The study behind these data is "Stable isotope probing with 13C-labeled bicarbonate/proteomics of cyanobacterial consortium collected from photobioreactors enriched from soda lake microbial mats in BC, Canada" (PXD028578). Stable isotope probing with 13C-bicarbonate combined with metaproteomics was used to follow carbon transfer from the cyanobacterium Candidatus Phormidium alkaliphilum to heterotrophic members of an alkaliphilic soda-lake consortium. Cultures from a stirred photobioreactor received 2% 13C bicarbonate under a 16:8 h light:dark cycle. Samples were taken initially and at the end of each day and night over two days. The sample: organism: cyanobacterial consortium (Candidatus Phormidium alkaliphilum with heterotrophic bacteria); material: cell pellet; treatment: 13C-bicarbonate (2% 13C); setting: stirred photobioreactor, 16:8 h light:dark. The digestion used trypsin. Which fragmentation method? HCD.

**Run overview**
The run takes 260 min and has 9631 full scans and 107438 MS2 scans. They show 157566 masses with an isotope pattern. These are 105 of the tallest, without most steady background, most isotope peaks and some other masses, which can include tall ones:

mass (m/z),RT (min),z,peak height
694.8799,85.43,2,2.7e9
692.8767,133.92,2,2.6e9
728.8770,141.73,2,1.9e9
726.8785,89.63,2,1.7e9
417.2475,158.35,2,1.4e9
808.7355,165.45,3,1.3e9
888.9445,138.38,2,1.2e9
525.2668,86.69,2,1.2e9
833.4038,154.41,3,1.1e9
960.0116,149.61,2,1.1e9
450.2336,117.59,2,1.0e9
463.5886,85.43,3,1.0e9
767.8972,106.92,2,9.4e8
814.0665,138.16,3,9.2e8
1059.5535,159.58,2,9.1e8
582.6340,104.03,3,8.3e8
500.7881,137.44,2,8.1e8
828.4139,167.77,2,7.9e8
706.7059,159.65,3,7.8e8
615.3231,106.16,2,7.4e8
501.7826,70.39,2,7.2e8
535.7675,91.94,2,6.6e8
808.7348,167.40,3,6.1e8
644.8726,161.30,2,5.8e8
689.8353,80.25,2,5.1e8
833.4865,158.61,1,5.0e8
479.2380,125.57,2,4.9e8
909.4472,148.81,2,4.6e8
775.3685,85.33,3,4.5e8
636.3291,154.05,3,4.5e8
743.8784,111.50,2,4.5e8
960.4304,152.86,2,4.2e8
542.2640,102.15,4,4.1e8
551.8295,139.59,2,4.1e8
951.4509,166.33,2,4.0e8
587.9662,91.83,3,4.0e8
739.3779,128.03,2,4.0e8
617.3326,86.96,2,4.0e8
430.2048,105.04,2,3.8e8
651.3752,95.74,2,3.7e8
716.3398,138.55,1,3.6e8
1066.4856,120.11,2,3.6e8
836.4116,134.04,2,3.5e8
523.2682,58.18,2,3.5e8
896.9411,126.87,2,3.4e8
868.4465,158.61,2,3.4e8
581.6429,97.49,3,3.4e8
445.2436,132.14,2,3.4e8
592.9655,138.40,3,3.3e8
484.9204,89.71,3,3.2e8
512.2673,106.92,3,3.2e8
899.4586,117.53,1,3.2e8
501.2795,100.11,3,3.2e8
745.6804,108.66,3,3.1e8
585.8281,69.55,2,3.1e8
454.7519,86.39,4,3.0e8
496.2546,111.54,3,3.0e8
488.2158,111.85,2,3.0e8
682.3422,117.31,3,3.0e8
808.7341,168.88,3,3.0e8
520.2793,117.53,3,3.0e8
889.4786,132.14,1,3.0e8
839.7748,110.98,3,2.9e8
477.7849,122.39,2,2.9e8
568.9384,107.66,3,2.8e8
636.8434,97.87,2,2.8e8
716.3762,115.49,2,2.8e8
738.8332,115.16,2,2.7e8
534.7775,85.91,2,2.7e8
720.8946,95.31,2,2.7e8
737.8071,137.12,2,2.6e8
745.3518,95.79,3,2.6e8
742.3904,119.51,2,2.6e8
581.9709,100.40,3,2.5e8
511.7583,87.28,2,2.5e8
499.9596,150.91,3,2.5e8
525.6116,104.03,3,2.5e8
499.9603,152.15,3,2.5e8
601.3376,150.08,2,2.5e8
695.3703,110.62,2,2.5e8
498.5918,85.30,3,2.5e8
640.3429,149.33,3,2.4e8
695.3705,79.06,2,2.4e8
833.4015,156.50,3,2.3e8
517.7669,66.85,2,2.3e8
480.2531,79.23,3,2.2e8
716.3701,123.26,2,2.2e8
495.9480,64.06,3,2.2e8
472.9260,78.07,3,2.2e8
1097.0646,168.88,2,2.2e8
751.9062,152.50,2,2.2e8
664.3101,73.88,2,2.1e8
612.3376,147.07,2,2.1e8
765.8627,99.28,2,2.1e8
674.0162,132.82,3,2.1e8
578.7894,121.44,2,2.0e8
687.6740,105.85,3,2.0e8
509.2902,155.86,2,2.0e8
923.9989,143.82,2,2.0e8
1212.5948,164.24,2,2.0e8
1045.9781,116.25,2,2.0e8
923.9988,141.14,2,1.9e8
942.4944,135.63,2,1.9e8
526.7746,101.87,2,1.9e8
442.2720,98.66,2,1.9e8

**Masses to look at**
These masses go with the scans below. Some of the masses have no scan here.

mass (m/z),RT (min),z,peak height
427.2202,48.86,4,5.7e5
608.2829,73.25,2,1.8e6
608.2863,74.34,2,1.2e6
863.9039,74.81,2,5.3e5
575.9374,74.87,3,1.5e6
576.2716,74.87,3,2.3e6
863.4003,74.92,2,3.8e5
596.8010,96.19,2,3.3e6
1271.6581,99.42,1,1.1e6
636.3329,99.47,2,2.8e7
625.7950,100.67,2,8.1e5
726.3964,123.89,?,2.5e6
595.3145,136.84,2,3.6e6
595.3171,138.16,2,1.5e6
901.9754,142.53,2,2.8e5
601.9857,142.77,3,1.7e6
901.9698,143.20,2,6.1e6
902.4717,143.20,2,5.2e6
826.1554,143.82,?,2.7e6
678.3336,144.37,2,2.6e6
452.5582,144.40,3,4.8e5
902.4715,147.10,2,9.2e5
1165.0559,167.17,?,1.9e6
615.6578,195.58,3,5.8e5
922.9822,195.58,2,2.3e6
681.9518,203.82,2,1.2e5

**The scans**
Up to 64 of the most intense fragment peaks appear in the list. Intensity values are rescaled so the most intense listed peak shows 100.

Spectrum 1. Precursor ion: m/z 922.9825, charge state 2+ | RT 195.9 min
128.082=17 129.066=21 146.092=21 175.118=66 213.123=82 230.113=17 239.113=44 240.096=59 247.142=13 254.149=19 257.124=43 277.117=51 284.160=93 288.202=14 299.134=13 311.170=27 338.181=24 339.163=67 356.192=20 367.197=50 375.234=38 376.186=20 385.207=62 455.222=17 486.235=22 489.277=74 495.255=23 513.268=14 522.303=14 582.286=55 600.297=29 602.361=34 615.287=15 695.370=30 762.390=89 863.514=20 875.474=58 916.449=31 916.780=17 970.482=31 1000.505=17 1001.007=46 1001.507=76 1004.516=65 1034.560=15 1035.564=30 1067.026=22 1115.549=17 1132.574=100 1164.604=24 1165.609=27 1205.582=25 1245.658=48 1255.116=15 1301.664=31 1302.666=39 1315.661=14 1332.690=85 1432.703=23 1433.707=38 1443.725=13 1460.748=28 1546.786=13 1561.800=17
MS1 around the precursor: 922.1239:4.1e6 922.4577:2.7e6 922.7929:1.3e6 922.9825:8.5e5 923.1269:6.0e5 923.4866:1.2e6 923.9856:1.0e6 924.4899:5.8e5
Candidate sequences:
#1 (ac)-AVATQSLQELC(cam)INSIR [99%]
Marked peaks:
128.082=17 [?] 129.066=21 [?] 146.092=21 [?] 175.118=66 [y1] 213.123=82 [b2] 230.113=17 [internal TQ] 239.113=44 [?] 240.096=59 [?] 247.142=13 [?] 254.149=19 [?] 257.124=43 [?] 277.117=51 [?] 284.160=93 [b3] 288.202=14 [y2] 299.134=13 [?] 311.170=27 [?] 338.181=24 [?] 339.163=67 [?] 356.192=20 [?] 367.197=50 [b4-H2O] 375.234=38 [y3] 376.186=20 [?] 385.207=62 [b4] 455.222=17 [?] 486.235=22 [?] 489.277=74 [y4] 495.255=23 [b5-H2O] 513.268=14 [b5] 522.303=14 [?] 582.286=55 [b6-H2O] 600.297=29 [b6] 602.361=34 [y5] 615.287=15 [?] 695.370=30 [b7-H2O] 762.390=89 [y6] 863.514=20 [?] 875.474=58 [y7] 916.449=31 [?] 916.780=17 [?] 970.482=31 [b9] 1000.505=17 [?] 1001.007=46 [?] 1001.507=76 [?] 1004.516=65 [y8] 1034.560=15 [?] 1035.564=30 [?] 1067.026=22 [?] 1115.549=17 [y9-NH3] 1132.574=100 [y9] 1164.604=24 [?] 1165.609=27 [?] 1205.582=25 [?] 1245.658=48 [y10] 1255.116=15 [?] 1301.664=31 [?] 1302.666=39 [?] 1315.661=14 [y11-NH3] 1332.690=85 [y11] 1432.703=23 [?] 1433.707=38 [?] 1443.725=13 [y12-NH3] 1460.748=28 [y12] 1546.786=13 [?] 1561.800=17 [y13]

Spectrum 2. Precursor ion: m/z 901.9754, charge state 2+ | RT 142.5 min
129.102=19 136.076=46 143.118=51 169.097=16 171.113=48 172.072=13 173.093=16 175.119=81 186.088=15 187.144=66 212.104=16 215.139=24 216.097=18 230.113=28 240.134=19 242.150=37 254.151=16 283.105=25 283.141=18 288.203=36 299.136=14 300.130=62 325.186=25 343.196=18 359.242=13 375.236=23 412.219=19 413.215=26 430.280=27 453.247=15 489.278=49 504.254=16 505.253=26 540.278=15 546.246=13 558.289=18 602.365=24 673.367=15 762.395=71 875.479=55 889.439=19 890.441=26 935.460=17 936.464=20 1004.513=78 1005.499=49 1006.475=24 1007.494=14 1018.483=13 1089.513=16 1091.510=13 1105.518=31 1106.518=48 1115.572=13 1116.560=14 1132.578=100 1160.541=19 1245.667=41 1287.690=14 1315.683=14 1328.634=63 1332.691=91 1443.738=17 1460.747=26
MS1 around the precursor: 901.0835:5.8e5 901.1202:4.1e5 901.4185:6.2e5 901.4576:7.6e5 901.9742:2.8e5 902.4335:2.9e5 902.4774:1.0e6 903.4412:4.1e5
Relative to scan 1, the neutral mass is about 42.01 Da lighter. Shared peaks include scan 1's y5, y6, y7, y8, y9, y10, y11 and y12. Moved by the same mass: that scan's b2 to 171.113, b3 to 242.150, b4 to 343.196, b6 to 558.289.
Candidate sequences:
#1 AVATQSLQELC(cam)INSIR [99%]
Marked peaks:
129.102=19 [?] 136.076=46 [?] 143.118=51 [a2] 169.097=16 [?] 171.113=48 [b2] 172.072=13 [?] 173.093=16 [internal AT] 175.119=81 [y1] 186.088=15 [?] 187.144=66 [?] 212.104=16 [internal TQ-H2O] 215.139=24 [?] 216.097=18 [internal QS] 230.113=28 [internal TQ] 240.134=19 [?] 242.150=37 [b3] 254.151=16 [?] 283.105=25 [?] 283.141=18 [?] 288.203=36 [y2] 299.136=14 [?] 300.130=62 [?] 325.186=25 [b4-H2O] 343.196=18 [b4] 359.242=13 [?] 375.236=23 [y3] 412.219=19 [?] 413.215=26 [?] 430.280=27 [?] 453.247=15 [b5-H2O] 489.278=49 [y4] 504.254=16 [?] 505.253=26 [?] 540.278=15 [b6-H2O] 546.246=13 [?] 558.289=18 [b6] 602.365=24 [y5] 673.367=15 [?] 762.395=71 [y6] 875.479=55 [y7] 889.439=19 [?] 890.441=26 [?] 935.460=17 [?] 936.464=20 [?] 1004.513=78 [y8] 1005.499=49 [?] 1006.475=24 [?] 1007.494=14 [?] 1018.483=13 [?] 1089.513=16 [?] 1091.510=13 [?] 1105.518=31 [?] 1106.518=48 [?] 1115.572=13 [?] 1116.560=14 [?] 1132.578=100 [y9] 1160.541=19 [?] 1245.667=41 [y10] 1287.690=14 [?] 1315.683=14 [y11-NH3] 1328.634=63 [?] 1332.691=91 [y11] 1443.738=17 [y12-NH3] 1460.747=26 [y12]

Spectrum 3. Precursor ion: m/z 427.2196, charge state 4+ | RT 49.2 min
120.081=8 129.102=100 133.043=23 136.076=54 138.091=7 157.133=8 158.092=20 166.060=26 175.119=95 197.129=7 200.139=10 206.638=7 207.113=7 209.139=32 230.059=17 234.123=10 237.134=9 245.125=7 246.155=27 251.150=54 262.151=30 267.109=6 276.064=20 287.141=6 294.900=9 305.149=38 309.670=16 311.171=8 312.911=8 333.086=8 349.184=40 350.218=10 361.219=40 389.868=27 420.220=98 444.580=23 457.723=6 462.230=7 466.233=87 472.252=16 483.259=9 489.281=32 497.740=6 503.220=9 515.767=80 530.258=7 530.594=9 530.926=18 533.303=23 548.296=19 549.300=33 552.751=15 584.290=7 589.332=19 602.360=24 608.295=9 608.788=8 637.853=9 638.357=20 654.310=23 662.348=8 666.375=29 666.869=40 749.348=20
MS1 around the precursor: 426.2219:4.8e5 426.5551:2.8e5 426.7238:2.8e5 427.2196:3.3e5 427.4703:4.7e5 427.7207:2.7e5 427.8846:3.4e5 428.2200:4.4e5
Candidate sequences:
#1 VC(cam)DGPHRGPQLQVSR [99%]
Marked peaks:
120.081=8 [?] 129.102=100 [?] 133.043=23 [immonium C(cam)] 136.076=54 [?] 138.091=7 [?] 157.133=8 [?] 158.092=20 [y1-NH3] 166.060=26 [?] 175.119=95 [y1] 197.129=7 [?] 200.139=10 [?] 206.638=7 [?] 207.113=7 [?] 209.139=32 [?] 230.059=17 [?] 234.123=10 [?] 237.134=9 [?] 245.125=7 [y2-NH3] 246.155=27 [?] 251.150=54 [?] 262.151=30 [y2] 267.109=6 [?] 276.064=20 [?] 287.141=6 [?] 294.900=9 [?] 305.149=38 [?] 309.670=16 [?] 311.171=8 [?] 312.911=8 [?] 333.086=8 [internal C(cam)DG] 349.184=40 [?] 350.218=10 [?] 361.219=40 [y3] 389.868=27 [?] 420.220=98 [?] 444.580=23 [y12^3+] 457.723=6 [?] 462.230=7 [?] 466.233=87 [?] 472.252=16 [y4-NH3] 483.259=9 [?] 489.281=32 [y4] 497.740=6 [?] 503.220=9 [?] 515.767=80 [?] 530.258=7 [?] 530.594=9 [?] 530.926=18 [?] 533.303=23 [?] 548.296=19 [?] 549.300=33 [?] 552.751=15 [b10^2+] 584.290=7 [?] 589.332=19 [y10^2+] 602.360=24 [y5] 608.295=9 [?] 608.788=8 [?] 637.853=9 [y11^2+] 638.357=20 [?] 654.310=23 [?] 662.348=8 [?] 666.375=29 [y12^2+] 666.869=40 [?] 749.348=20 [?]

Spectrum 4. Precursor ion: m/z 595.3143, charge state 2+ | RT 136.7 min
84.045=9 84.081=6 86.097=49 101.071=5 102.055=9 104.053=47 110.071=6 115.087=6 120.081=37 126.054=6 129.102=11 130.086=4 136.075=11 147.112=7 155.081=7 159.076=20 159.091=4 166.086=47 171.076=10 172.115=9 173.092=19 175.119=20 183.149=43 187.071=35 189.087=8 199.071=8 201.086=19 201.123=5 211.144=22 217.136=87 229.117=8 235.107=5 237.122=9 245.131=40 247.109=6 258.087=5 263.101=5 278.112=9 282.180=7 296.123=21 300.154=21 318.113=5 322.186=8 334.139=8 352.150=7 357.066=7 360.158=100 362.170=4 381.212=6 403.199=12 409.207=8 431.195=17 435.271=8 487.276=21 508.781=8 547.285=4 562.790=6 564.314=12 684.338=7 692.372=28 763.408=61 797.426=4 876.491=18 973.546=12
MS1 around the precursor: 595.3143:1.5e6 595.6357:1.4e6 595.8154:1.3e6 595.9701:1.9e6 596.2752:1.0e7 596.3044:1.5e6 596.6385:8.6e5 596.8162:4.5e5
Candidate sequences:
#1 ESPLAQELFR [99%]
Marked peaks:
84.045=9 [immonium E-H2O] 84.081=6 [?] 86.097=49 [immonium L/I] 101.071=5 [immonium Q] 102.055=9 [a1] 104.053=47 [?] 110.071=6 [?] 115.087=6 [?] 120.081=37 [immonium F] 126.054=6 [?] 129.102=11 [?] 130.086=4 [?] 136.075=11 [?] 147.112=7 [?] 155.081=7 [?] 159.076=20 [?] 159.091=4 [?] 166.086=47 [?] 171.076=10 [?] 172.115=9 [?] 173.092=19 [?] 175.119=20 [y1] 183.149=43 [?] 187.071=35 [?] 189.087=8 [a2] 199.071=8 [b2-H2O] 201.086=19 [?] 201.123=5 [?] 211.144=22 [?] 217.136=87 [?] 229.117=8 [?] 235.107=5 [?] 237.122=9 [?] 245.131=40 [?] 247.109=6 [?] 258.087=5 [?] 263.101=5 [?] 278.112=9 [?] 282.180=7 [internal PLA] 296.123=21 [b3-H2O] 300.154=21 [?] 318.113=5 [?] 322.186=8 [y2] 334.139=8 [?] 352.150=7 [?] 357.066=7 [?] 360.158=100 [?] 362.170=4 [?] 381.212=6 [?] 403.199=12 [?] 409.207=8 [b4-H2O] 431.195=17 [?] 435.271=8 [y3] 487.276=21 [y8^2+] 508.781=8 [?] 547.285=4 [y4-NH3] 562.790=6 [?] 564.314=12 [y4] 684.338=7 [?] 692.372=28 [y5] 763.408=61 [y6] 797.426=4 [?] 876.491=18 [y7] 973.546=12 [y8]

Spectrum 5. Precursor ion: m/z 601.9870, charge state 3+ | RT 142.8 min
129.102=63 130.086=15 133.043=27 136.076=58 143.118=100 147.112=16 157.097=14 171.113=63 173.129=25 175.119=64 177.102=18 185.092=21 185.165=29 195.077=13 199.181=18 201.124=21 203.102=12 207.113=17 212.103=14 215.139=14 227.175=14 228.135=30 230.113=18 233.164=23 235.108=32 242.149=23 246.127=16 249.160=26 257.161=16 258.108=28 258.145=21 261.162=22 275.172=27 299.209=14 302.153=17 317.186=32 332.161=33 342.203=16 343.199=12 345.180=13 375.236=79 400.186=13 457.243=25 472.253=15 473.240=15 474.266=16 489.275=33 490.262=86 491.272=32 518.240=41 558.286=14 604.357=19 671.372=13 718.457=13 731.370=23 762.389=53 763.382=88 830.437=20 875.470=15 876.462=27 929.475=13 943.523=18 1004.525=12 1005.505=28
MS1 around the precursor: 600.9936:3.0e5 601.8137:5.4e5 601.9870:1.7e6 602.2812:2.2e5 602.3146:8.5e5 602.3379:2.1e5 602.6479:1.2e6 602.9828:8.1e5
Candidate sequences:
#1 AVATQSLQELC(cam)INSIR as its M+1 isotope [75%]
#2 AVATQSLQELC(cam)IN(deam)SIR [25%]
The extra dalton could be deamidation or an isotope peak.
Marked peaks for the first candidate:
129.102=63 [?] 130.086=15 [?] 133.043=27 [immonium C(cam)] 136.076=58 [?] 143.118=100 [a2] 147.112=16 [?] 157.097=14 [?] 171.113=63 [b2] 173.129=25 [?] 175.119=64 [y1] 177.102=18 [?] 185.092=21 [?] 185.165=29 [?] 195.077=13 [?] 199.181=18 [?] 201.124=21 [?] 203.102=12 [?] 207.113=17 [?] 212.103=14 [?] 215.139=14 [?] 227.175=14 [?] 228.135=30 [?] 230.113=18 [?] 233.164=23 [?] 235.108=32 [?] 242.149=23 [b3] 246.127=16 [?] 249.160=26 [?] 257.161=16 [?] 258.108=28 [?] 258.145=21 [?] 261.162=22 [?] 275.172=27 [?] 299.209=14 [?] 302.153=17 [?] 317.186=32 [?] 332.161=33 [?] 342.203=16 [?] 343.199=12 [b4] 345.180=13 [?] 375.236=79 [y3] 400.186=13 [?] 457.243=25 [internal QSLQ] 472.253=15 [y4-NH3] 473.240=15 [?] 474.266=16 [?] 489.275=33 [y4] 490.262=86 [?] 491.272=32 [?] 518.240=41 [?] 558.286=14 [b6] 604.357=19 [?] 671.372=13 [b7] 718.457=13 [?] 731.370=23 [?] 762.389=53 [y6] 763.382=88 [?] 830.437=20 [?] 875.470=15 [y7] 876.462=27 [?] 929.475=13 [?] 943.523=18 [?] 1004.525=12 [y8] 1005.505=28 [?]

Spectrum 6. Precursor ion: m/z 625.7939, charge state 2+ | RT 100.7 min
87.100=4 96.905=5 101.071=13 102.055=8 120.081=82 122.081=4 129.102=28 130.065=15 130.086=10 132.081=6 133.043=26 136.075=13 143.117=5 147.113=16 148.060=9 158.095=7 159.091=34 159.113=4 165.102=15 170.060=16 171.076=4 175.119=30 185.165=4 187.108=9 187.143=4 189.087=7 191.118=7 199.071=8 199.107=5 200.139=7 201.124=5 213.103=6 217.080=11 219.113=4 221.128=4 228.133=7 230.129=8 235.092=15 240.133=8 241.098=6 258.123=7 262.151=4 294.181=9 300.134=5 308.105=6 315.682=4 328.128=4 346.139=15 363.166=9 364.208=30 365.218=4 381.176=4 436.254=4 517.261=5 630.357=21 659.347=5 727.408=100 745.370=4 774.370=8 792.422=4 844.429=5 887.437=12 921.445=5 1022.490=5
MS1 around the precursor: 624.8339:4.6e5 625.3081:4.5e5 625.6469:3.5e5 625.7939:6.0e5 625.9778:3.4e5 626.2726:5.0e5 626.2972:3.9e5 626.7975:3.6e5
Candidate sequences:
#1 ESFC(cam)PPSALSR [99%]
Marked peaks:
87.100=4 [?] 96.905=5 [?] 101.071=13 [?] 102.055=8 [a1] 120.081=82 [immonium F] 122.081=4 [?] 129.102=28 [?] 130.065=15 [?] 130.086=10 [?] 132.081=6 [?] 133.043=26 [immonium C(cam)] 136.075=13 [?] 143.117=5 [?] 147.113=16 [?] 148.060=9 [?] 158.095=7 [y1-NH3] 159.091=34 [?] 159.113=4 [?] 165.102=15 [?] 170.060=16 [?] 171.076=4 [?] 175.119=30 [y1] 185.165=4 [?] 187.108=9 [?] 187.143=4 [?] 189.087=7 [a2] 191.118=7 [?] 199.071=8 [b2-H2O] 199.107=5 [?] 200.139=7 [?] 201.124=5 [internal LS] 213.103=6 [?] 217.080=11 [b2] 219.113=4 [?] 221.128=4 [?] 228.133=7 [?] 230.129=8 [?] 235.092=15 [?] 240.133=8 [?] 241.098=6 [?] 258.123=7 [?] 262.151=4 [y2] 294.181=9 [?] 300.134=5 [?] 308.105=6 [internal FC(cam)] 315.682=4 [y6^2+] 328.128=4 [?] 346.139=15 [b3-H2O] 363.166=9 [?] 364.208=30 [y7^2+] 365.218=4 [?] 381.176=4 [?] 436.254=4 [?] 517.261=5 [?] 630.357=21 [y6] 659.347=5 [?] 727.408=100 [y7] 745.370=4 [?] 774.370=8 [?] 792.422=4 [?] 844.429=5 [?] 887.437=12 [y8] 921.445=5 [?] 1022.490=5 [?]

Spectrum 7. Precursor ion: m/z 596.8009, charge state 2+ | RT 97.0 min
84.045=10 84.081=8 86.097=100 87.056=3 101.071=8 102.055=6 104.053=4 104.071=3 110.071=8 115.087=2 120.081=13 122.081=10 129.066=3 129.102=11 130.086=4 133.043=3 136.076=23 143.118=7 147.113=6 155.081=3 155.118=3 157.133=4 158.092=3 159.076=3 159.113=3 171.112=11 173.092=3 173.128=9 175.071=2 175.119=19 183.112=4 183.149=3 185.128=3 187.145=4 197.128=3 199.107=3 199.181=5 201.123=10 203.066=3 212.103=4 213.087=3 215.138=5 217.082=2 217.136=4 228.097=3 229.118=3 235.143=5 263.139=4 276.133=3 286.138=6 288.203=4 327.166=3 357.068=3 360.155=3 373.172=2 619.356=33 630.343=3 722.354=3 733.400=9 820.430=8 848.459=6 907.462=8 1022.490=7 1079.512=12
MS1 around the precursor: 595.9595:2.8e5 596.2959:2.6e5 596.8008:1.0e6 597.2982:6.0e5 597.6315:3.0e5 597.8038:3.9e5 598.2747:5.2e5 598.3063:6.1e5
Candidate sequences:
#1 IGDSSNPSFLR [99%]
Marked peaks:
84.045=10 [?] 84.081=8 [?] 86.097=100 [immonium L/I] 87.056=3 [immonium N] 101.071=8 [?] 102.055=6 [?] 104.053=4 [?] 104.071=3 [?] 110.071=8 [?] 115.087=2 [?] 120.081=13 [immonium F] 122.081=10 [?] 129.066=3 [?] 129.102=11 [?] 130.086=4 [?] 133.043=3 [?] 136.076=23 [?] 143.118=7 [a2] 147.113=6 [?] 155.081=3 [?] 155.118=3 [?] 157.133=4 [?] 158.092=3 [y1-NH3] 159.076=3 [?] 159.113=3 [?] 171.112=11 [b2] 173.092=3 [?] 173.128=9 [?] 175.071=2 [internal SS] 175.119=19 [y1] 183.112=4 [?] 183.149=3 [?] 185.128=3 [?] 187.145=4 [?] 197.128=3 [?] 199.107=3 [?] 199.181=5 [?] 201.123=10 [?] 203.066=3 [internal DS] 212.103=4 [internal NP] 213.087=3 [?] 215.138=5 [?] 217.082=2 [?] 217.136=4 [?] 228.097=3 [?] 229.118=3 [?] 235.143=5 [?] 263.139=4 [?] 276.133=3 [?] 286.138=6 [b3] 288.203=4 [y2] 327.166=3 [?] 357.068=3 [?] 360.155=3 [?] 373.172=2 [b4] 619.356=33 [y5] 630.343=3 [?] 722.354=3 [?] 733.400=9 [y6] 820.430=8 [y7] 848.459=6 [?] 907.462=8 [y8] 1022.490=7 [y9] 1079.512=12 [y10]

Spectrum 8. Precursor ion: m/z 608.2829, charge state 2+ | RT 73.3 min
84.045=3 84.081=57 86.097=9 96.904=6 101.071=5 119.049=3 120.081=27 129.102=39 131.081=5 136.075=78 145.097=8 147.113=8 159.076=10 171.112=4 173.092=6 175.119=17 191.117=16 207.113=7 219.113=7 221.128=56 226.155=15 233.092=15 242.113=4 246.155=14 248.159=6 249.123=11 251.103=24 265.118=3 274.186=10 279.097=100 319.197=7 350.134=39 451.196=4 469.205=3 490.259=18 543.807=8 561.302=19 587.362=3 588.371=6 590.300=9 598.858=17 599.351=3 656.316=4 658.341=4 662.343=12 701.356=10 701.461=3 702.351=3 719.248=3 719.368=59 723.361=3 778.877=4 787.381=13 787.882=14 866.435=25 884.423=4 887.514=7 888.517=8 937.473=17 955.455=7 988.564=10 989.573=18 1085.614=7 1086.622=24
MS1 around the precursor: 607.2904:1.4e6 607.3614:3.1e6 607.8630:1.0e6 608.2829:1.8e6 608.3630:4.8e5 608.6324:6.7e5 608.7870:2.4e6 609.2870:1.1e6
Candidate sequences:
#1 YDAFGTAGNATK [99%]
Marked peaks:
84.045=3 [?] 84.081=57 [immonium K-NH3] 86.097=9 [?] 96.904=6 [?] 101.071=5 [?] 119.049=3 [?] 120.081=27 [immonium F] 129.102=39 [y1-H2O] 131.081=5 [internal GT-CO] 136.075=78 [immonium Y] 145.097=8 [internal TA-CO] 147.113=8 [y1] 159.076=10 [internal GT] 171.112=4 [?] 173.092=6 [internal TA] 175.119=17 [?] 191.117=16 [internal AF-CO] 207.113=7 [?] 219.113=7 [internal AF] 221.128=56 [?] 226.155=15 [?] 233.092=15 [?] 242.113=4 [?] 246.155=14 [?] 248.159=6 [y2] 249.123=11 [?] 251.103=24 [a2] 265.118=3 [?] 274.186=10 [?] 279.097=100 [b2] 319.197=7 [y3] 350.134=39 [b3] 451.196=4 [?] 469.205=3 [?] 490.259=18 [y5] 543.807=8 [?] 561.302=19 [y6] 587.362=3 [?] 588.371=6 [?] 590.300=9 [?] 598.858=17 [?] 599.351=3 [?] 656.316=4 [?] 658.341=4 [?] 662.343=12 [y7] 701.356=10 [y8-H2O] 701.461=3 [?] 702.351=3 [?] 719.248=3 [?] 719.368=59 [y8] 723.361=3 [?] 778.877=4 [?] 787.381=13 [?] 787.882=14 [?] 866.435=25 [y9] 884.423=4 [?] 887.514=7 [?] 888.517=8 [?] 937.473=17 [y10] 955.455=7 [?] 988.564=10 [?] 989.573=18 [?] 1085.614=7 [?] 1086.622=24 [?]

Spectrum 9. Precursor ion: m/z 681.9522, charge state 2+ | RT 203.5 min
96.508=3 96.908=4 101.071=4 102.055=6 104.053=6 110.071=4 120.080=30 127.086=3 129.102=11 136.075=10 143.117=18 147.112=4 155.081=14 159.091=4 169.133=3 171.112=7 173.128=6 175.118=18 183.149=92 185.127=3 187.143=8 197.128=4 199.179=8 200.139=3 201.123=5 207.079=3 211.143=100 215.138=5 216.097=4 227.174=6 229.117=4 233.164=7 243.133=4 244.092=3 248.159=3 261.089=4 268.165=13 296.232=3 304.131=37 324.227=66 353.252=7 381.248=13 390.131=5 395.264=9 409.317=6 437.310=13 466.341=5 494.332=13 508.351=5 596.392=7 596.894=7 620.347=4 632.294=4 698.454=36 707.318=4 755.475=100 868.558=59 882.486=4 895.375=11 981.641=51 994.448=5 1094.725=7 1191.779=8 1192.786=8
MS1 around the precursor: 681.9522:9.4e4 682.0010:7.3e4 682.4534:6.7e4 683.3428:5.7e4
Candidate sequences:
#1 AVPIILGPVTLLR as its M+1 isotope [99%]
Marked peaks:
96.508=3 [?] 96.908=4 [?] 101.071=4 [?] 102.055=6 [?] 104.053=6 [?] 110.071=4 [?] 120.080=30 [?] 127.086=3 [?] 129.102=11 [?] 136.075=10 [?] 143.117=18 [a2] 147.112=4 [?] 155.081=14 [?] 159.091=4 [?] 169.133=3 [?] 171.112=7 [b2] 173.128=6 [?] 175.118=18 [y1] 183.149=92 [?] 185.127=3 [?] 187.143=8 [?] 197.128=4 [?] 199.179=8 [?] 200.139=3 [?] 201.123=5 [?] 207.079=3 [?] 211.143=100 [?] 215.138=5 [?] 216.097=4 [?] 227.174=6 [?] 229.117=4 [?] 233.164=7 [?] 243.133=4 [?] 244.092=3 [?] 248.159=3 [?] 261.089=4 [?] 268.165=13 [b3] 296.232=3 [?] 304.131=37 [?] 324.227=66 [internal PII] 353.252=7 [a4] 381.248=13 [b4] 390.131=5 [?] 395.264=9 [?] 409.317=6 [?] 437.310=13 [internal PIIL] 466.341=5 [?] 494.332=13 [b5] 508.351=5 [?] 596.392=7 [y11^2+] 596.894=7 [y11^2+ M+1] 620.347=4 [?] 632.294=4 [?] 698.454=36 [y6] 707.318=4 [?] 755.475=100 [y7] 868.558=59 [y8] 882.486=4 [?] 895.375=11 [?] 981.641=51 [y9] 994.448=5 [?] 1094.725=7 [y10] 1191.779=8 [y11] 1192.786=8 [y11 M+1]

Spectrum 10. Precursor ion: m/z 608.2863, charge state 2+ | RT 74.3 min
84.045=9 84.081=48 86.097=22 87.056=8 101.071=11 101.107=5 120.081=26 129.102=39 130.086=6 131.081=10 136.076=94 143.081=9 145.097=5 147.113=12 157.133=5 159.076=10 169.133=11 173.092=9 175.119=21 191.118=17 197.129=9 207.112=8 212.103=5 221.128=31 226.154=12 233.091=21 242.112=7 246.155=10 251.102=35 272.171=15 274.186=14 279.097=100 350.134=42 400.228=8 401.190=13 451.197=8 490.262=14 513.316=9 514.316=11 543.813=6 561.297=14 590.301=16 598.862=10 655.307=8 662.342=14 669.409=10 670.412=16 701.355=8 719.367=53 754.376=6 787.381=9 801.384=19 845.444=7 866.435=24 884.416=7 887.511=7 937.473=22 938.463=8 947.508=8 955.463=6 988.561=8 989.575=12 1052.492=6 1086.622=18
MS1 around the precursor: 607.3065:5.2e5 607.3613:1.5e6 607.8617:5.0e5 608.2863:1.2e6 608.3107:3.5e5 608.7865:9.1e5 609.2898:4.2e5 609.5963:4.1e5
Same precursor as scan 8. The peaks in common include that scan's b3, y1, y5, y6, y7, y8, y9 and y10.
Candidate sequences:
#1 YDAFGTAGNATK [99%]
Marked peaks:
84.045=9 [?] 84.081=48 [immonium K-NH3] 86.097=22 [?] 87.056=8 [immonium N] 101.071=11 [?] 101.107=5 [immonium K] 120.081=26 [immonium F] 129.102=39 [y1-H2O] 130.086=6 [y1-NH3] 131.081=10 [internal GT-CO] 136.076=94 [immonium Y] 143.081=9 [?] 145.097=5 [internal TA-CO] 147.113=12 [y1] 157.133=5 [?] 159.076=10 [internal GT] 169.133=11 [?] 173.092=9 [internal TA] 175.119=21 [?] 191.118=17 [?] 197.129=9 [?] 207.112=8 [?] 212.103=5 [?] 221.128=31 [?] 226.154=12 [?] 233.091=21 [?] 242.112=7 [?] 246.155=10 [?] 251.102=35 [a2] 272.171=15 [?] 274.186=14 [?] 279.097=100 [b2] 350.134=42 [b3] 400.228=8 [?] 401.190=13 [?] 451.197=8 [?] 490.262=14 [y5] 513.316=9 [?] 514.316=11 [?] 543.813=6 [?] 561.297=14 [y6] 590.301=16 [?] 598.862=10 [?] 655.307=8 [?] 662.342=14 [y7] 669.409=10 [?] 670.412=16 [?] 701.355=8 [y8-H2O] 719.367=53 [y8] 754.376=6 [?] 787.381=9 [?] 801.384=19 [?] 845.444=7 [?] 866.435=24 [y9] 884.416=7 [?] 887.511=7 [?] 937.473=22 [y10] 938.463=8 [?] 947.508=8 [?] 955.463=6 [?] 988.561=8 [?] 989.575=12 [?] 1052.492=6 [y11] 1086.622=18 [?]

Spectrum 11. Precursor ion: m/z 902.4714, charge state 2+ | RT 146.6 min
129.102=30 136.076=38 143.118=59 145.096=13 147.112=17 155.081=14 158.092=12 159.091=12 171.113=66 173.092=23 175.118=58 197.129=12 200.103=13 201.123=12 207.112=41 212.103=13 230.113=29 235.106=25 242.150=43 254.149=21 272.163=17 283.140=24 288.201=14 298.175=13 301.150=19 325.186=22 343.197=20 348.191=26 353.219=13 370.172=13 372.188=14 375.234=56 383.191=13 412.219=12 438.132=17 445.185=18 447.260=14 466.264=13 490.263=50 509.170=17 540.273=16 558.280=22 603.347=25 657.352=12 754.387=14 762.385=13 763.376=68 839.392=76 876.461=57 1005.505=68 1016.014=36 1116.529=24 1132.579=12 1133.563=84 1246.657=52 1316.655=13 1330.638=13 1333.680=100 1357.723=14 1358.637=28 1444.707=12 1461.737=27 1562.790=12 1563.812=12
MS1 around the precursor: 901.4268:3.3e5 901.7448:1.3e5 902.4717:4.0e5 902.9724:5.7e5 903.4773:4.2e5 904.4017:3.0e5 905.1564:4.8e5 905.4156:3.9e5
Relative to scan 2, the neutral mass is about 0.99 Da heavier. Recurring here: that scan's b2, b3, b4, y1, y2 and y3. Shifted by that mass: that scan's y4 to 490.263, y5 to 603.347, y6 to 763.376, y7 to 876.461, y8 to 1005.505.
Candidate sequences:
#1 AVATQSLQELC(cam)IN(deam)SIR [99%]
Marked peaks:
129.102=30 [?] 136.076=38 [?] 143.118=59 [a2] 145.096=13 [internal AT-CO] 147.112=17 [?] 155.081=14 [internal AT-H2O] 158.092=12 [y1-NH3] 159.091=12 [?] 171.113=66 [b2] 173.092=23 [internal AT] 175.118=58 [y1] 197.129=12 [?] 200.103=13 [?] 201.123=12 [internal SL] 207.112=41 [?] 212.103=13 [internal TQ-H2O] 230.113=29 [internal TQ] 235.106=25 [?] 242.150=43 [b3] 254.149=21 [internal VAT-H2O] 272.163=17 [internal VAT] 283.140=24 [internal ATQ-H2O] 288.201=14 [y2] 298.175=13 [?] 301.150=19 [internal ATQ] 325.186=22 [b4-H2O] 343.197=20 [b4] 348.191=26 [?] 353.219=13 [?] 370.172=13 [?] 372.188=14 [?] 375.234=56 [y3] 383.191=13 [?] 412.219=12 [?] 438.132=17 [?] 445.185=18 [?] 447.260=14 [?] 466.264=13 [?] 490.263=50 [y4] 509.170=17 [?] 540.273=16 [b6-H2O] 558.280=22 [?] 603.347=25 [y5] 657.352=12 [?] 754.387=14 [?] 762.385=13 [?] 763.376=68 [y6] 839.392=76 [?] 876.461=57 [y7] 1005.505=68 [y8] 1016.014=36 [?] 1116.529=24 [y9-NH3] 1132.579=12 [?] 1133.563=84 [y9] 1246.657=52 [y10] 1316.655=13 [y11-NH3] 1330.638=13 [?] 1333.680=100 [y11] 1357.723=14 [?] 1358.637=28 [?] 1444.707=12 [y12-NH3] 1461.737=27 [y12] 1562.790=12 [y13] 1563.812=12 [?]

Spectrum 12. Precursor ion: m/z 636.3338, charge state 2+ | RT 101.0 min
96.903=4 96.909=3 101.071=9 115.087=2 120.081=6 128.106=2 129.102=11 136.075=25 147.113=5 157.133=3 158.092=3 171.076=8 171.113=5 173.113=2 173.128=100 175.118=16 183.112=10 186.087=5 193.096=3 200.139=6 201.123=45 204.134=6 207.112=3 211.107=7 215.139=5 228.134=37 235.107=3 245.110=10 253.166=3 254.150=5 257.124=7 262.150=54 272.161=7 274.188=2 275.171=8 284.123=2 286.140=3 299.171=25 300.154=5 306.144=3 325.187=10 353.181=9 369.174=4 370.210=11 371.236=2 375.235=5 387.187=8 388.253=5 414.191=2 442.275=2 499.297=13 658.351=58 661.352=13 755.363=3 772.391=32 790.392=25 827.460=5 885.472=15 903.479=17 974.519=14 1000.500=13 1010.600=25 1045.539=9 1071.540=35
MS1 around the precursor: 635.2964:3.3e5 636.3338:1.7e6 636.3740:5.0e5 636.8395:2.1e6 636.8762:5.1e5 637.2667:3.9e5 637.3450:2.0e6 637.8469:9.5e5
Candidate sequences:
#1 TVADLNPGEISR [99%]
Marked peaks:
96.903=4 [?] 96.909=3 [?] 101.071=9 [?] 115.087=2 [?] 120.081=6 [?] 128.106=2 [?] 129.102=11 [?] 136.075=25 [?] 147.113=5 [?] 157.133=3 [?] 158.092=3 [y1-NH3] 171.076=8 [?] 171.113=5 [internal VA] 173.113=2 [?] 173.128=100 [a2] 175.118=16 [y1] 183.112=10 [b2-H2O] 186.087=5 [?] 193.096=3 [?] 200.139=6 [?] 201.123=45 [b2] 204.134=6 [?] 207.112=3 [?] 211.107=7 [?] 215.139=5 [?] 228.134=37 [?] 235.107=3 [?] 245.110=10 [?] 253.166=3 [?] 254.150=5 [b3-H2O] 257.124=7 [?] 262.150=54 [y2] 272.161=7 [b3] 274.188=2 [?] 275.171=8 [?] 284.123=2 [internal PGE] 286.140=3 [internal VAD] 299.171=25 [?] 300.154=5 [internal ADL] 306.144=3 [?] 325.187=10 [internal LNP] 353.181=9 [?] 369.174=4 [b4-H2O] 370.210=11 [?] 371.236=2 [?] 375.235=5 [y3] 387.187=8 [b4] 388.253=5 [?] 414.191=2 [?] 442.275=2 [?] 499.297=13 [?] 658.351=58 [y6] 661.352=13 [?] 755.363=3 [y7-NH3] 772.391=32 [y7] 790.392=25 [?] 827.460=5 [?] 885.472=15 [y8] 903.479=17 [?] 974.519=14 [?] 1000.500=13 [y9] 1010.600=25 [?] 1045.539=9 [?] 1071.540=35 [y10]
Likely also present: LNAAIEGTDLAGK (2+), giving y1 147.113, y2 204.134, b2 228.134, y3 275.171, b3 299.171, b4 370.210, y4 388.253, y7 661.352, y8 790.392, y9 903.479, y10 974.519

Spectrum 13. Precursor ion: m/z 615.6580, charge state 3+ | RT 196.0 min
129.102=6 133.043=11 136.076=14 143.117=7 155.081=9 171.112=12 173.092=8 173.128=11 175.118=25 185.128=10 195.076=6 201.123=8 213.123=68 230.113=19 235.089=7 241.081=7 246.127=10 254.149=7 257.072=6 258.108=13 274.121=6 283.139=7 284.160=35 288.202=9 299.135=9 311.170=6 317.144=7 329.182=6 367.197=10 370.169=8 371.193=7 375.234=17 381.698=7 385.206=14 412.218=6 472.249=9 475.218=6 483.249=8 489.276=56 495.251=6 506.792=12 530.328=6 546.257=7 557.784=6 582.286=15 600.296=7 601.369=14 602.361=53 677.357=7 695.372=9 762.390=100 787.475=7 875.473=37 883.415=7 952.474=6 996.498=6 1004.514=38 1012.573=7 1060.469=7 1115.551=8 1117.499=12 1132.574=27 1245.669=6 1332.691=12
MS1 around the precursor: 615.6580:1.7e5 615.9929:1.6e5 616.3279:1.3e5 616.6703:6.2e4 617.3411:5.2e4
Same neutral mass as scan 1, at another charge and at about the same time. Recurring here: scan 1's y4, y5, y6, y7, y8, y9, y10 and y11.
Candidate sequences:
#1 (ac)-AVATQSLQELC(cam)INSIR [99%]
Marked peaks:
129.102=6 [?] 133.043=11 [immonium C(cam)] 136.076=14 [?] 143.117=7 [internal VA-CO] 155.081=9 [internal AT-H2O] 171.112=12 [internal VA] 173.092=8 [internal AT] 173.128=11 [internal SL-CO] 175.118=25 [y1] 185.128=10 [a2] 195.076=6 [?] 201.123=8 [internal SL] 213.123=68 [b2] 230.113=19 [internal TQ] 235.089=7 [?] 241.081=7 [?] 246.127=10 [internal LC(cam)-CO] 254.149=7 [?] 257.072=6 [?] 258.108=13 [internal QE] 274.121=6 [internal LC(cam)] 283.139=7 [?] 284.160=35 [b3] 288.202=9 [y2] 299.135=9 [internal TQS-H2O] 311.170=6 [internal QSL-H2O] 317.144=7 [internal TQS] 329.182=6 [internal QSL] 367.197=10 [b4-H2O] 370.169=8 [?] 371.193=7 [internal LQE] 375.234=17 [y3] 381.698=7 [y6^2+] 385.206=14 [b4] 412.218=6 [?] 472.249=9 [y4-NH3] 475.218=6 [?] 483.249=8 [?] 489.276=56 [y4] 495.251=6 [b5-H2O] 506.792=12 [?] 530.328=6 [?] 546.257=7 [?] 557.784=6 [y9-H2O^2+] 582.286=15 [b6-H2O] 600.296=7 [b6] 601.369=14 [?] 602.361=53 [y5] 677.357=7 [?] 695.372=9 [b7-H2O] 762.390=100 [y6] 787.475=7 [?] 875.473=37 [y7] 883.415=7 [?] 952.474=6 [b9-H2O] 996.498=6 [?] 1004.514=38 [y8] 1012.573=7 [?] 1060.469=7 [?] 1115.551=8 [y9-NH3] 1117.499=12 [?] 1132.574=27 [y9] 1245.669=6 [y10] 1332.691=12 [y11]

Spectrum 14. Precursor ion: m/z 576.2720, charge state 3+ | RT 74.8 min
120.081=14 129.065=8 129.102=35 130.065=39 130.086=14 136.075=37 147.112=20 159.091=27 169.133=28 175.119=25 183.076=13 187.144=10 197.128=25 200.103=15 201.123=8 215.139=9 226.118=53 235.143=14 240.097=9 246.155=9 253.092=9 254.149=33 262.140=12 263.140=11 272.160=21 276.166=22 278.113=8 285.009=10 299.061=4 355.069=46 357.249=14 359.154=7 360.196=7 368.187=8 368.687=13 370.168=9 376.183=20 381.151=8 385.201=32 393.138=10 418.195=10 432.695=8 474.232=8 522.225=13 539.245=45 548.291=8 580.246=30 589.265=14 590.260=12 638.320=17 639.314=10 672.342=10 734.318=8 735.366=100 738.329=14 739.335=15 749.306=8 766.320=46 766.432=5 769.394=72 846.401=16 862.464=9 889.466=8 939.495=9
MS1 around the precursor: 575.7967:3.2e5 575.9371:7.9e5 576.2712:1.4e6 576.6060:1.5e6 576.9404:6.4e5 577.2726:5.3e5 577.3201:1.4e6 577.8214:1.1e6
Candidate sequences:
#1 AQQHDWPQPVYNDK as its M+1 isotope [99%]
Marked peaks:
120.081=14 [?] 129.065=8 [?] 129.102=35 [y1-H2O] 130.065=39 [?] 130.086=14 [y1-NH3] 136.075=37 [immonium Y] 147.112=20 [y1] 159.091=27 [immonium W] 169.133=28 [?] 175.119=25 [?] 183.076=13 [b2-NH3] 187.144=10 [?] 197.128=25 [?] 200.103=15 [b2] 201.123=8 [?] 215.139=9 [?] 226.118=53 [?] 235.143=14 [?] 240.097=9 [?] 246.155=9 [?] 253.092=9 [?] 254.149=33 [?] 262.140=12 [y2] 263.140=11 [?] 272.160=21 [?] 276.166=22 [?] 278.113=8 [?] 285.009=10 [?] 299.061=4 [?] 355.069=46 [?] 357.249=14 [?] 359.154=7 [y3-NH3] 360.196=7 [?] 368.187=8 [y6^2+] 368.687=13 [y6^2+ M+1] 370.168=9 [?] 376.183=20 [y3] 381.151=8 [internal QHD] 385.201=32 [?] 393.138=10 [internal YND] 418.195=10 [?] 432.695=8 [?] 474.232=8 [internal PVYN] 522.225=13 [y4-NH3] 539.245=45 [y4] 548.291=8 [?] 580.246=30 [b5] 589.265=14 [internal PVYND] 590.260=12 [?] 638.320=17 [y5] 639.314=10 [?] 672.342=10 [?] 734.318=8 [?] 735.366=100 [y6] 738.329=14 [a6] 739.335=15 [a6 M+1] 749.306=8 [b6-NH3] 766.320=46 [b6] 766.432=5 [?] 769.394=72 [?] 846.401=16 [y7-NH3] 862.464=9 [?] 889.466=8 [?] 939.495=9 [?]

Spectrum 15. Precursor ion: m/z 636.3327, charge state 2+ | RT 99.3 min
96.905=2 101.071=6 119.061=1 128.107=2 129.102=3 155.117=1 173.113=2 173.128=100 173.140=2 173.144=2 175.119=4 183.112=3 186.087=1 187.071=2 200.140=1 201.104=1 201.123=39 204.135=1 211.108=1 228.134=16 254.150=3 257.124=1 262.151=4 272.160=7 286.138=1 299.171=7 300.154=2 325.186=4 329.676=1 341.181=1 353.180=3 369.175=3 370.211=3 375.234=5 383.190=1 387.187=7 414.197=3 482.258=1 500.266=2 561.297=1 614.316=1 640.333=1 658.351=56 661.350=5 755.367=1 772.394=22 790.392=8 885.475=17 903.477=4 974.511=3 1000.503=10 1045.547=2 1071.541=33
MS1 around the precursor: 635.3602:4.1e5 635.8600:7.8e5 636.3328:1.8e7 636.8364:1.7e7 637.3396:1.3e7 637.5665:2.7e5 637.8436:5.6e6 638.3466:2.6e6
Same precursor as scan 12, but 2 min earlier. Shared peaks include that scan's y1, y2, y3, y6, y7, y8, y9 and y10.
Candidate sequences:
#1 TVADLNPGEISR [99%]
Marked peaks:
96.905=2 [?] 101.071=6 [?] 119.061=1 [?] 128.107=2 [?] 129.102=3 [?] 155.117=1 [?] 173.113=2 [?] 173.128=100 [a2] 173.140=2 [?] 173.144=2 [?] 175.119=4 [y1] 183.112=3 [b2-H2O] 186.087=1 [?] 187.071=2 [internal AD] 200.140=1 [?] 201.104=1 [?] 201.123=39 [b2] 204.135=1 [?] 211.108=1 [?] 228.134=16 [?] 254.150=3 [b3-H2O] 257.124=1 [?] 262.151=4 [y2] 272.160=7 [b3] 286.138=1 [internal VAD] 299.171=7 [?] 300.154=2 [internal ADL] 325.186=4 [internal LNP] 329.676=1 [y6^2+] 341.181=1 [?] 353.180=3 [?] 369.175=3 [b4-H2O] 370.211=3 [?] 375.234=5 [y3] 383.190=1 [?] 387.187=7 [b4] 414.197=3 [internal ADLN] 482.258=1 [b5-H2O] 500.266=2 [b5] 561.297=1 [y5] 614.316=1 [b6] 640.333=1 [?] 658.351=56 [y6] 661.350=5 [?] 755.367=1 [y7-NH3] 772.394=22 [y7] 790.392=8 [?] 885.475=17 [y8] 903.477=4 [?] 974.511=3 [?] 1000.503=10 [y9] 1045.547=2 [?] 1071.541=33 [y10]
Likely also present: LNAAIEGTDLAGK (2+), giving y2 204.135, b2 228.134, b3 299.171, b4 370.211, y7 661.350, y8 790.392, y9 903.477, y10 974.511, y11 1045.547

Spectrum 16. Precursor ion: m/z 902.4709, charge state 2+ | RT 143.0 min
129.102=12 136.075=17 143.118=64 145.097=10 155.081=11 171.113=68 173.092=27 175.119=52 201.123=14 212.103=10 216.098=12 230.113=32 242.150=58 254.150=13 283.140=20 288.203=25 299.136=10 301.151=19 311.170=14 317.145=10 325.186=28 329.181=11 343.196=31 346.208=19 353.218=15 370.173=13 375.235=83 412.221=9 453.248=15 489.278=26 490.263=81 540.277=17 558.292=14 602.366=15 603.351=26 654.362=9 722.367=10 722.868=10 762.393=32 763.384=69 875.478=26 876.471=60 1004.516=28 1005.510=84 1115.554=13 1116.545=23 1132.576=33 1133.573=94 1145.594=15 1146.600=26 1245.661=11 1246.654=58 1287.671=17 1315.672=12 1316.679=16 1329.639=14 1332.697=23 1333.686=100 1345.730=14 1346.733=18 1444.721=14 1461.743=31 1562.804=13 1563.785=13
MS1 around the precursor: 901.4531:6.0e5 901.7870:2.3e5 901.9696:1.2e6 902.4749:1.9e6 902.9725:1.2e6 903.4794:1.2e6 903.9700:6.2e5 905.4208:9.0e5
Same precursor as scan 11, but 4 min earlier. Recurring here: scan 11's y6, y7, y8, y9, y10, y11, y12 and y13.
Candidate sequences:
#1 AVATQSLQELC(cam)IN(deam)SIR [98%]
Marked peaks:
129.102=12 [?] 136.075=17 [?] 143.118=64 [a2] 145.097=10 [internal AT-CO] 155.081=11 [internal AT-H2O] 171.113=68 [b2] 173.092=27 [internal AT] 175.119=52 [y1] 201.123=14 [internal SL] 212.103=10 [internal TQ-H2O] 216.098=12 [internal QS] 230.113=32 [internal TQ] 242.150=58 [b3] 254.150=13 [?] 283.140=20 [internal ATQ-H2O] 288.203=25 [y2] 299.136=10 [internal TQS-H2O] 301.151=19 [internal ATQ] 311.170=14 [?] 317.145=10 [internal TQS] 325.186=28 [b4-H2O] 329.181=11 [?] 343.196=31 [b4] 346.208=19 [?] 353.218=15 [?] 370.173=13 [?] 375.235=83 [y3] 412.221=9 [?] 453.248=15 [b5-H2O] 489.278=26 [?] 490.263=81 [y4] 540.277=17 [b6-H2O] 558.292=14 [b6] 602.366=15 [?] 603.351=26 [y5] 654.362=9 [b7-NH3] 722.367=10 [y12-H2O^2+] 722.868=10 [y12-NH3^2+] 762.393=32 [?] 763.384=69 [y6] 875.478=26 [?] 876.471=60 [y7] 1004.516=28 [?] 1005.510=84 [y8] 1115.554=13 [y9-H2O] 1116.545=23 [y9-NH3] 1132.576=33 [?] 1133.573=94 [y9] 1145.594=15 [?] 1146.600=26 [?] 1245.661=11 [?] 1246.654=58 [y10] 1287.671=17 [?] 1315.672=12 [y11-H2O] 1316.679=16 [y11-NH3] 1329.639=14 [?] 1332.697=23 [?] 1333.686=100 [y11] 1345.730=14 [?] 1346.733=18 [?] 1444.721=14 [y12-NH3] 1461.743=31 [y12] 1562.804=13 [y13] 1563.785=13 [?]

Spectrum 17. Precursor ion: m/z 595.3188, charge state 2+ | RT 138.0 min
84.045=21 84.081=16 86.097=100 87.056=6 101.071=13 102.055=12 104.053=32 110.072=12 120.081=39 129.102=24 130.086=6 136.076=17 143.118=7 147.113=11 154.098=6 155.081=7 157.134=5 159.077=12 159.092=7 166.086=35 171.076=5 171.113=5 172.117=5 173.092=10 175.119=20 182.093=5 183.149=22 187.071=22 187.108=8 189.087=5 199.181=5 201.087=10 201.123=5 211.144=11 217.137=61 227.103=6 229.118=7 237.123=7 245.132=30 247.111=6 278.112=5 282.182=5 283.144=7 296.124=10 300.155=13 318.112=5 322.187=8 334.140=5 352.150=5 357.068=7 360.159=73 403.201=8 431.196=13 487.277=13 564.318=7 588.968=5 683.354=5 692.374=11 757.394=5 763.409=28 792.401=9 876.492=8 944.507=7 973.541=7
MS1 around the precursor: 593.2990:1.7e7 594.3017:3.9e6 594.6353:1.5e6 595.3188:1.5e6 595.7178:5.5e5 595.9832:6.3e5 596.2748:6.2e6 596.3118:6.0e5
The same precursor as scan 4. Recurring here: scan 4's y1, y2, y4, y5, y6, y7, y8 and y8^2+.
Candidate sequences:
#1 ESPLAQELFR [90%]
Marked peaks:
84.045=21 [immonium E-H2O] 84.081=16 [?] 86.097=100 [immonium L/I] 87.056=6 [?] 101.071=13 [immonium Q] 102.055=12 [a1] 104.053=32 [?] 110.072=12 [?] 120.081=39 [immonium F] 129.102=24 [?] 130.086=6 [?] 136.076=17 [?] 143.118=7 [?] 147.113=11 [?] 154.098=6 [?] 155.081=7 [?] 157.134=5 [?] 159.077=12 [?] 159.092=7 [?] 166.086=35 [?] 171.076=5 [?] 171.113=5 [?] 172.117=5 [?] 173.092=10 [?] 175.119=20 [y1] 182.093=5 [?] 183.149=22 [?] 187.071=22 [?] 187.108=8 [?] 189.087=5 [a2] 199.181=5 [?] 201.087=10 [?] 201.123=5 [?] 211.144=11 [?] 217.137=61 [?] 227.103=6 [?] 229.118=7 [?] 237.123=7 [?] 245.132=30 [?] 247.111=6 [?] 278.112=5 [?] 282.182=5 [internal PLA] 283.144=7 [?] 296.124=10 [b3-H2O] 300.155=13 [?] 318.112=5 [?] 322.187=8 [y2] 334.140=5 [?] 352.150=5 [?] 357.068=7 [?] 360.159=73 [?] 403.201=8 [?] 431.196=13 [?] 487.277=13 [y8^2+] 564.318=7 [y4] 588.968=5 [?] 683.354=5 [?] 692.374=11 [y5] 757.394=5 [?] 763.409=28 [y6] 792.401=9 [?] 876.492=8 [y7] 944.507=7 [?] 973.541=7 [y8]

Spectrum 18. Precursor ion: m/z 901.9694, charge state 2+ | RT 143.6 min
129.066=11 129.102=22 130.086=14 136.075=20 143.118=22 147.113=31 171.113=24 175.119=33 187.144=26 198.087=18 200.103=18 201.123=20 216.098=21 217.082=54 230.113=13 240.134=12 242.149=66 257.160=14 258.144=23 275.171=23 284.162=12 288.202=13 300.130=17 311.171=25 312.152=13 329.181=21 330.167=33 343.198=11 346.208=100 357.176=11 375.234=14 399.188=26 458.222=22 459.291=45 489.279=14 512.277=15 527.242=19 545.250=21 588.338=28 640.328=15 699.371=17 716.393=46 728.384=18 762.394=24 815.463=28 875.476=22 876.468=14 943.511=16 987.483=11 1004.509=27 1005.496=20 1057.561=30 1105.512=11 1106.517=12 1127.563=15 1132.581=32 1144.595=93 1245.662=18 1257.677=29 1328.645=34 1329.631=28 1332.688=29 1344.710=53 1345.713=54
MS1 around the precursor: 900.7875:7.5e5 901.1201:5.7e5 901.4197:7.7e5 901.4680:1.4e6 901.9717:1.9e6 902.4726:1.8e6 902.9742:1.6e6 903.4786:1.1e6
Same precursor as scan 2. The peaks in common include scan 2's y3, y4, y6, y7, y8, y9, y10 and y11.
Candidate sequences:
#1 AVATQSLQELC(cam)INSIR [90%]
Marked peaks:
129.066=11 [?] 129.102=22 [?] 130.086=14 [?] 136.075=20 [?] 143.118=22 [a2] 147.113=31 [?] 171.113=24 [b2] 175.119=33 [y1] 187.144=26 [?] 198.087=18 [?] 200.103=18 [?] 201.123=20 [?] 216.098=21 [?] 217.082=54 [?] 230.113=13 [?] 240.134=12 [?] 242.149=66 [b3] 257.160=14 [?] 258.144=23 [?] 275.171=23 [?] 284.162=12 [?] 288.202=13 [y2] 300.130=17 [?] 311.171=25 [internal QSL-H2O] 312.152=13 [?] 329.181=21 [internal QSL] 330.167=33 [?] 343.198=11 [b4] 346.208=100 [?] 357.176=11 [?] 375.234=14 [y3] 399.188=26 [?] 458.222=22 [internal SLQE] 459.291=45 [?] 489.279=14 [y4] 512.277=15 [?] 527.242=19 [?] 545.250=21 [?] 588.338=28 [?] 640.328=15 [?] 699.371=17 [?] 716.393=46 [?] 728.384=18 [?] 762.394=24 [y6] 815.463=28 [?] 875.476=22 [y7] 876.468=14 [?] 943.511=16 [?] 987.483=11 [y8-NH3] 1004.509=27 [y8] 1005.496=20 [?] 1057.561=30 [?] 1105.512=11 [?] 1106.517=12 [?] 1127.563=15 [?] 1132.581=32 [y9] 1144.595=93 [?] 1245.662=18 [y10] 1257.677=29 [?] 1328.645=34 [?] 1329.631=28 [?] 1332.688=29 [y11] 1344.710=53 [?] 1345.713=54 [?]

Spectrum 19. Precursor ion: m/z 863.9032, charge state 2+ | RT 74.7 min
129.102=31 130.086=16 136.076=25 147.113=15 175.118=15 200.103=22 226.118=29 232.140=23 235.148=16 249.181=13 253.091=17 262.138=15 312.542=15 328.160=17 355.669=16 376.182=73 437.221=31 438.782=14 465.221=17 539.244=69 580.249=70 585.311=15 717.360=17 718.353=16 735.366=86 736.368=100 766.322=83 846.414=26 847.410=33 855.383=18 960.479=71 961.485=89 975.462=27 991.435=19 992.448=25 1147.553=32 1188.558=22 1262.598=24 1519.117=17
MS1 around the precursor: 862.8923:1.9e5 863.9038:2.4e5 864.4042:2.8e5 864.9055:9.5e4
Candidate sequences:
#1 AQQHDWPQPVYNDK as its M+1 isotope [99%]
Marked peaks:
129.102=31 [y1-H2O] 130.086=16 [y1-NH3] 136.076=25 [immonium Y] 147.113=15 [y1] 175.118=15 [?] 200.103=22 [b2] 226.118=29 [internal PQ] 232.140=23 [?] 235.148=16 [?] 249.181=13 [?] 253.091=17 [internal HD] 262.138=15 [y2] 312.542=15 [?] 328.160=17 [b3] 355.669=16 [?] 376.182=73 [y3] 437.221=31 [a4] 438.782=14 [?] 465.221=17 [b4] 539.244=69 [y4] 580.249=70 [b5] 585.311=15 [?] 717.360=17 [y6-H2O] 718.353=16 [?] 735.366=86 [y6] 736.368=100 [y6 M+1] 766.322=83 [b6] 846.414=26 [?] 847.410=33 [?] 855.383=18 [?] 960.479=71 [y8] 961.485=89 [y8 M+1] 975.462=27 [?] 991.435=19 [b8] 992.448=25 [?] 1147.553=32 [?] 1188.558=22 [?] 1262.598=24 [?] 1519.117=17 [?]

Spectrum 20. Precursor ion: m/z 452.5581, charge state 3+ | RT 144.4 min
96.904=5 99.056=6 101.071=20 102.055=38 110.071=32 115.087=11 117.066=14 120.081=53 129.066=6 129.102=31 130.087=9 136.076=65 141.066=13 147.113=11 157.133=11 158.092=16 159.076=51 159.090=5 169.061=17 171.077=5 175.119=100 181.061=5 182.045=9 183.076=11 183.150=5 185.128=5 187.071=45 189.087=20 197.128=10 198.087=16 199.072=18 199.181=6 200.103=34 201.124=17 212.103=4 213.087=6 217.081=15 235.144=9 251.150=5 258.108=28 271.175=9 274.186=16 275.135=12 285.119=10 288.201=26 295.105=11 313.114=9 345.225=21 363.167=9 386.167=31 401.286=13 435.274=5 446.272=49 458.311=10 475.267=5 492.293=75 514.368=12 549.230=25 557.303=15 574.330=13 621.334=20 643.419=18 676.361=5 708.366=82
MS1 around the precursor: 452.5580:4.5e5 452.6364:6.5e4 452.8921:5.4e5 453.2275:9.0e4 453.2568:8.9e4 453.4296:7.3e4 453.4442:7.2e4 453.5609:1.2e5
Candidate sequences:
#1 DAAQYVSEGFLR [99%]
Marked peaks:
96.904=5 [?] 99.056=6 [?] 101.071=20 [immonium Q] 102.055=38 [immonium E] 110.071=32 [?] 115.087=11 [?] 117.066=14 [?] 120.081=53 [immonium F] 129.066=6 [?] 129.102=31 [?] 130.087=9 [?] 136.076=65 [immonium Y] 141.066=13 [?] 147.113=11 [?] 157.133=11 [?] 158.092=16 [y1-NH3] 159.076=51 [a2] 159.090=5 [?] 169.061=17 [b2-H2O] 171.077=5 [?] 175.119=100 [y1] 181.061=5 [?] 182.045=9 [?] 183.076=11 [?] 183.150=5 [?] 185.128=5 [?] 187.071=45 [b2] 189.087=20 [internal SE-CO] 197.128=10 [?] 198.087=16 [?] 199.072=18 [internal SE-H2O] 199.181=6 [?] 200.103=34 [internal AQ] 201.124=17 [?] 212.103=4 [?] 213.087=6 [?] 217.081=15 [internal SE] 235.144=9 [?] 251.150=5 [?] 258.108=28 [b3] 271.175=9 [y2-NH3] 274.186=16 [?] 275.135=12 [?] 285.119=10 [?] 288.201=26 [y2] 295.105=11 [?] 313.114=9 [?] 345.225=21 [?] 363.167=9 [internal AQY] 386.167=31 [b4] 401.286=13 [?] 435.274=5 [y3] 446.272=49 [?] 458.311=10 [?] 475.267=5 [y4-NH3] 492.293=75 [y4] 514.368=12 [?] 549.230=25 [b5] 557.303=15 [?] 574.330=13 [?] 621.334=20 [y5] 643.419=18 [?] 676.361=5 [?] 708.366=82 [y6]

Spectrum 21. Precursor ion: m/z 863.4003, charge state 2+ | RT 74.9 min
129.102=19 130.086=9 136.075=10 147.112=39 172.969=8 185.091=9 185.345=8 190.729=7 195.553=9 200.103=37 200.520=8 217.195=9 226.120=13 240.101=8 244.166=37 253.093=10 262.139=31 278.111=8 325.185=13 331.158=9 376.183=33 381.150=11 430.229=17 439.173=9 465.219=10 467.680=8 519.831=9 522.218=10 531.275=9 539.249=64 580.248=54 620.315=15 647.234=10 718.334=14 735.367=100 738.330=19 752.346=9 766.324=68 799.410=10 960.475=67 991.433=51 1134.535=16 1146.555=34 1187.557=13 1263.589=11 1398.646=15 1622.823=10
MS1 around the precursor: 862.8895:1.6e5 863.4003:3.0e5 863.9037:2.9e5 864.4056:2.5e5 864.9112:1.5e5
Candidate sequences:
#1 AQQHDWPQPVYNDK [99%]
Marked peaks:
129.102=19 [y1-H2O] 130.086=9 [y1-NH3] 136.075=10 [immonium Y] 147.112=39 [y1] 172.969=8 [?] 185.091=9 [?] 185.345=8 [?] 190.729=7 [?] 195.553=9 [?] 200.103=37 [b2] 200.520=8 [?] 217.195=9 [?] 226.120=13 [internal PQ] 240.101=8 [?] 244.166=37 [?] 253.093=10 [internal HD] 262.139=31 [y2] 278.111=8 [internal YN] 325.185=13 [internal QPV] 331.158=9 [?] 376.183=33 [y3] 381.150=11 [internal QHD] 430.229=17 [?] 439.173=9 [internal HDW] 465.219=10 [b4] 467.680=8 [?] 519.831=9 [?] 522.218=10 [y4-NH3] 531.275=9 [?] 539.249=64 [y4] 580.248=54 [b5] 620.315=15 [?] 647.234=10 [?] 718.334=14 [y6-NH3] 735.367=100 [y6] 738.330=19 [a6] 752.346=9 [?] 766.324=68 [b6] 799.410=10 [?] 960.475=67 [y8] 991.433=51 [b8] 1134.535=16 [?] 1146.555=34 [y9] 1187.557=13 [b10] 1263.589=11 [?] 1398.646=15 [y11] 1622.823=10 [?]

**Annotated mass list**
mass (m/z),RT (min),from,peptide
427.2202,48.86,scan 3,VC(cam)DGPHRGPQLQVSR
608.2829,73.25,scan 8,YDAFGTAGNATK
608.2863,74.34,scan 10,YDAFGTAGNATK
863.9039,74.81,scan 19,AQQHDWPQPVYNDK as its M+1 isotope
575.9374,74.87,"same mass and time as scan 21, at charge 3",AQQHDWPQPVYNDK
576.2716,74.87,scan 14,AQQHDWPQPVYNDK as its M+1 isotope
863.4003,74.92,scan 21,AQQHDWPQPVYNDK
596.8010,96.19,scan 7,IGDSSNPSFLR
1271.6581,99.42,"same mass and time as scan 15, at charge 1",TVADLNPGEISR
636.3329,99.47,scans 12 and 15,TVADLNPGEISR
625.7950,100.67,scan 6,ESFC(cam)PPSALSR
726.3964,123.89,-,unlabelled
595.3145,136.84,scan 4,ESPLAQELFR
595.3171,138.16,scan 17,ESPLAQELFR
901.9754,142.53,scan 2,AVATQSLQELC(cam)INSIR
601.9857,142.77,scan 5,AVATQSLQELC(cam)INSIR as its M+1 isotope (uncertain)
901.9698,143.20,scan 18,AVATQSLQELC(cam)INSIR
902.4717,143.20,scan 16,AVATQSLQELC(cam)IN(deam)SIR
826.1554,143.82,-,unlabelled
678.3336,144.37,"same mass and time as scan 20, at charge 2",DAAQYVSEGFLR
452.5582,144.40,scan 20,DAAQYVSEGFLR
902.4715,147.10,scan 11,AVATQSLQELC(cam)IN(deam)SIR
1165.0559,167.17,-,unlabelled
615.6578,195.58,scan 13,(ac)-AVATQSLQELC(cam)INSIR
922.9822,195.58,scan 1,(ac)-AVATQSLQELC(cam)INSIR
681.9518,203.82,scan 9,AVPIILGPVTLLR as its M+1 isotope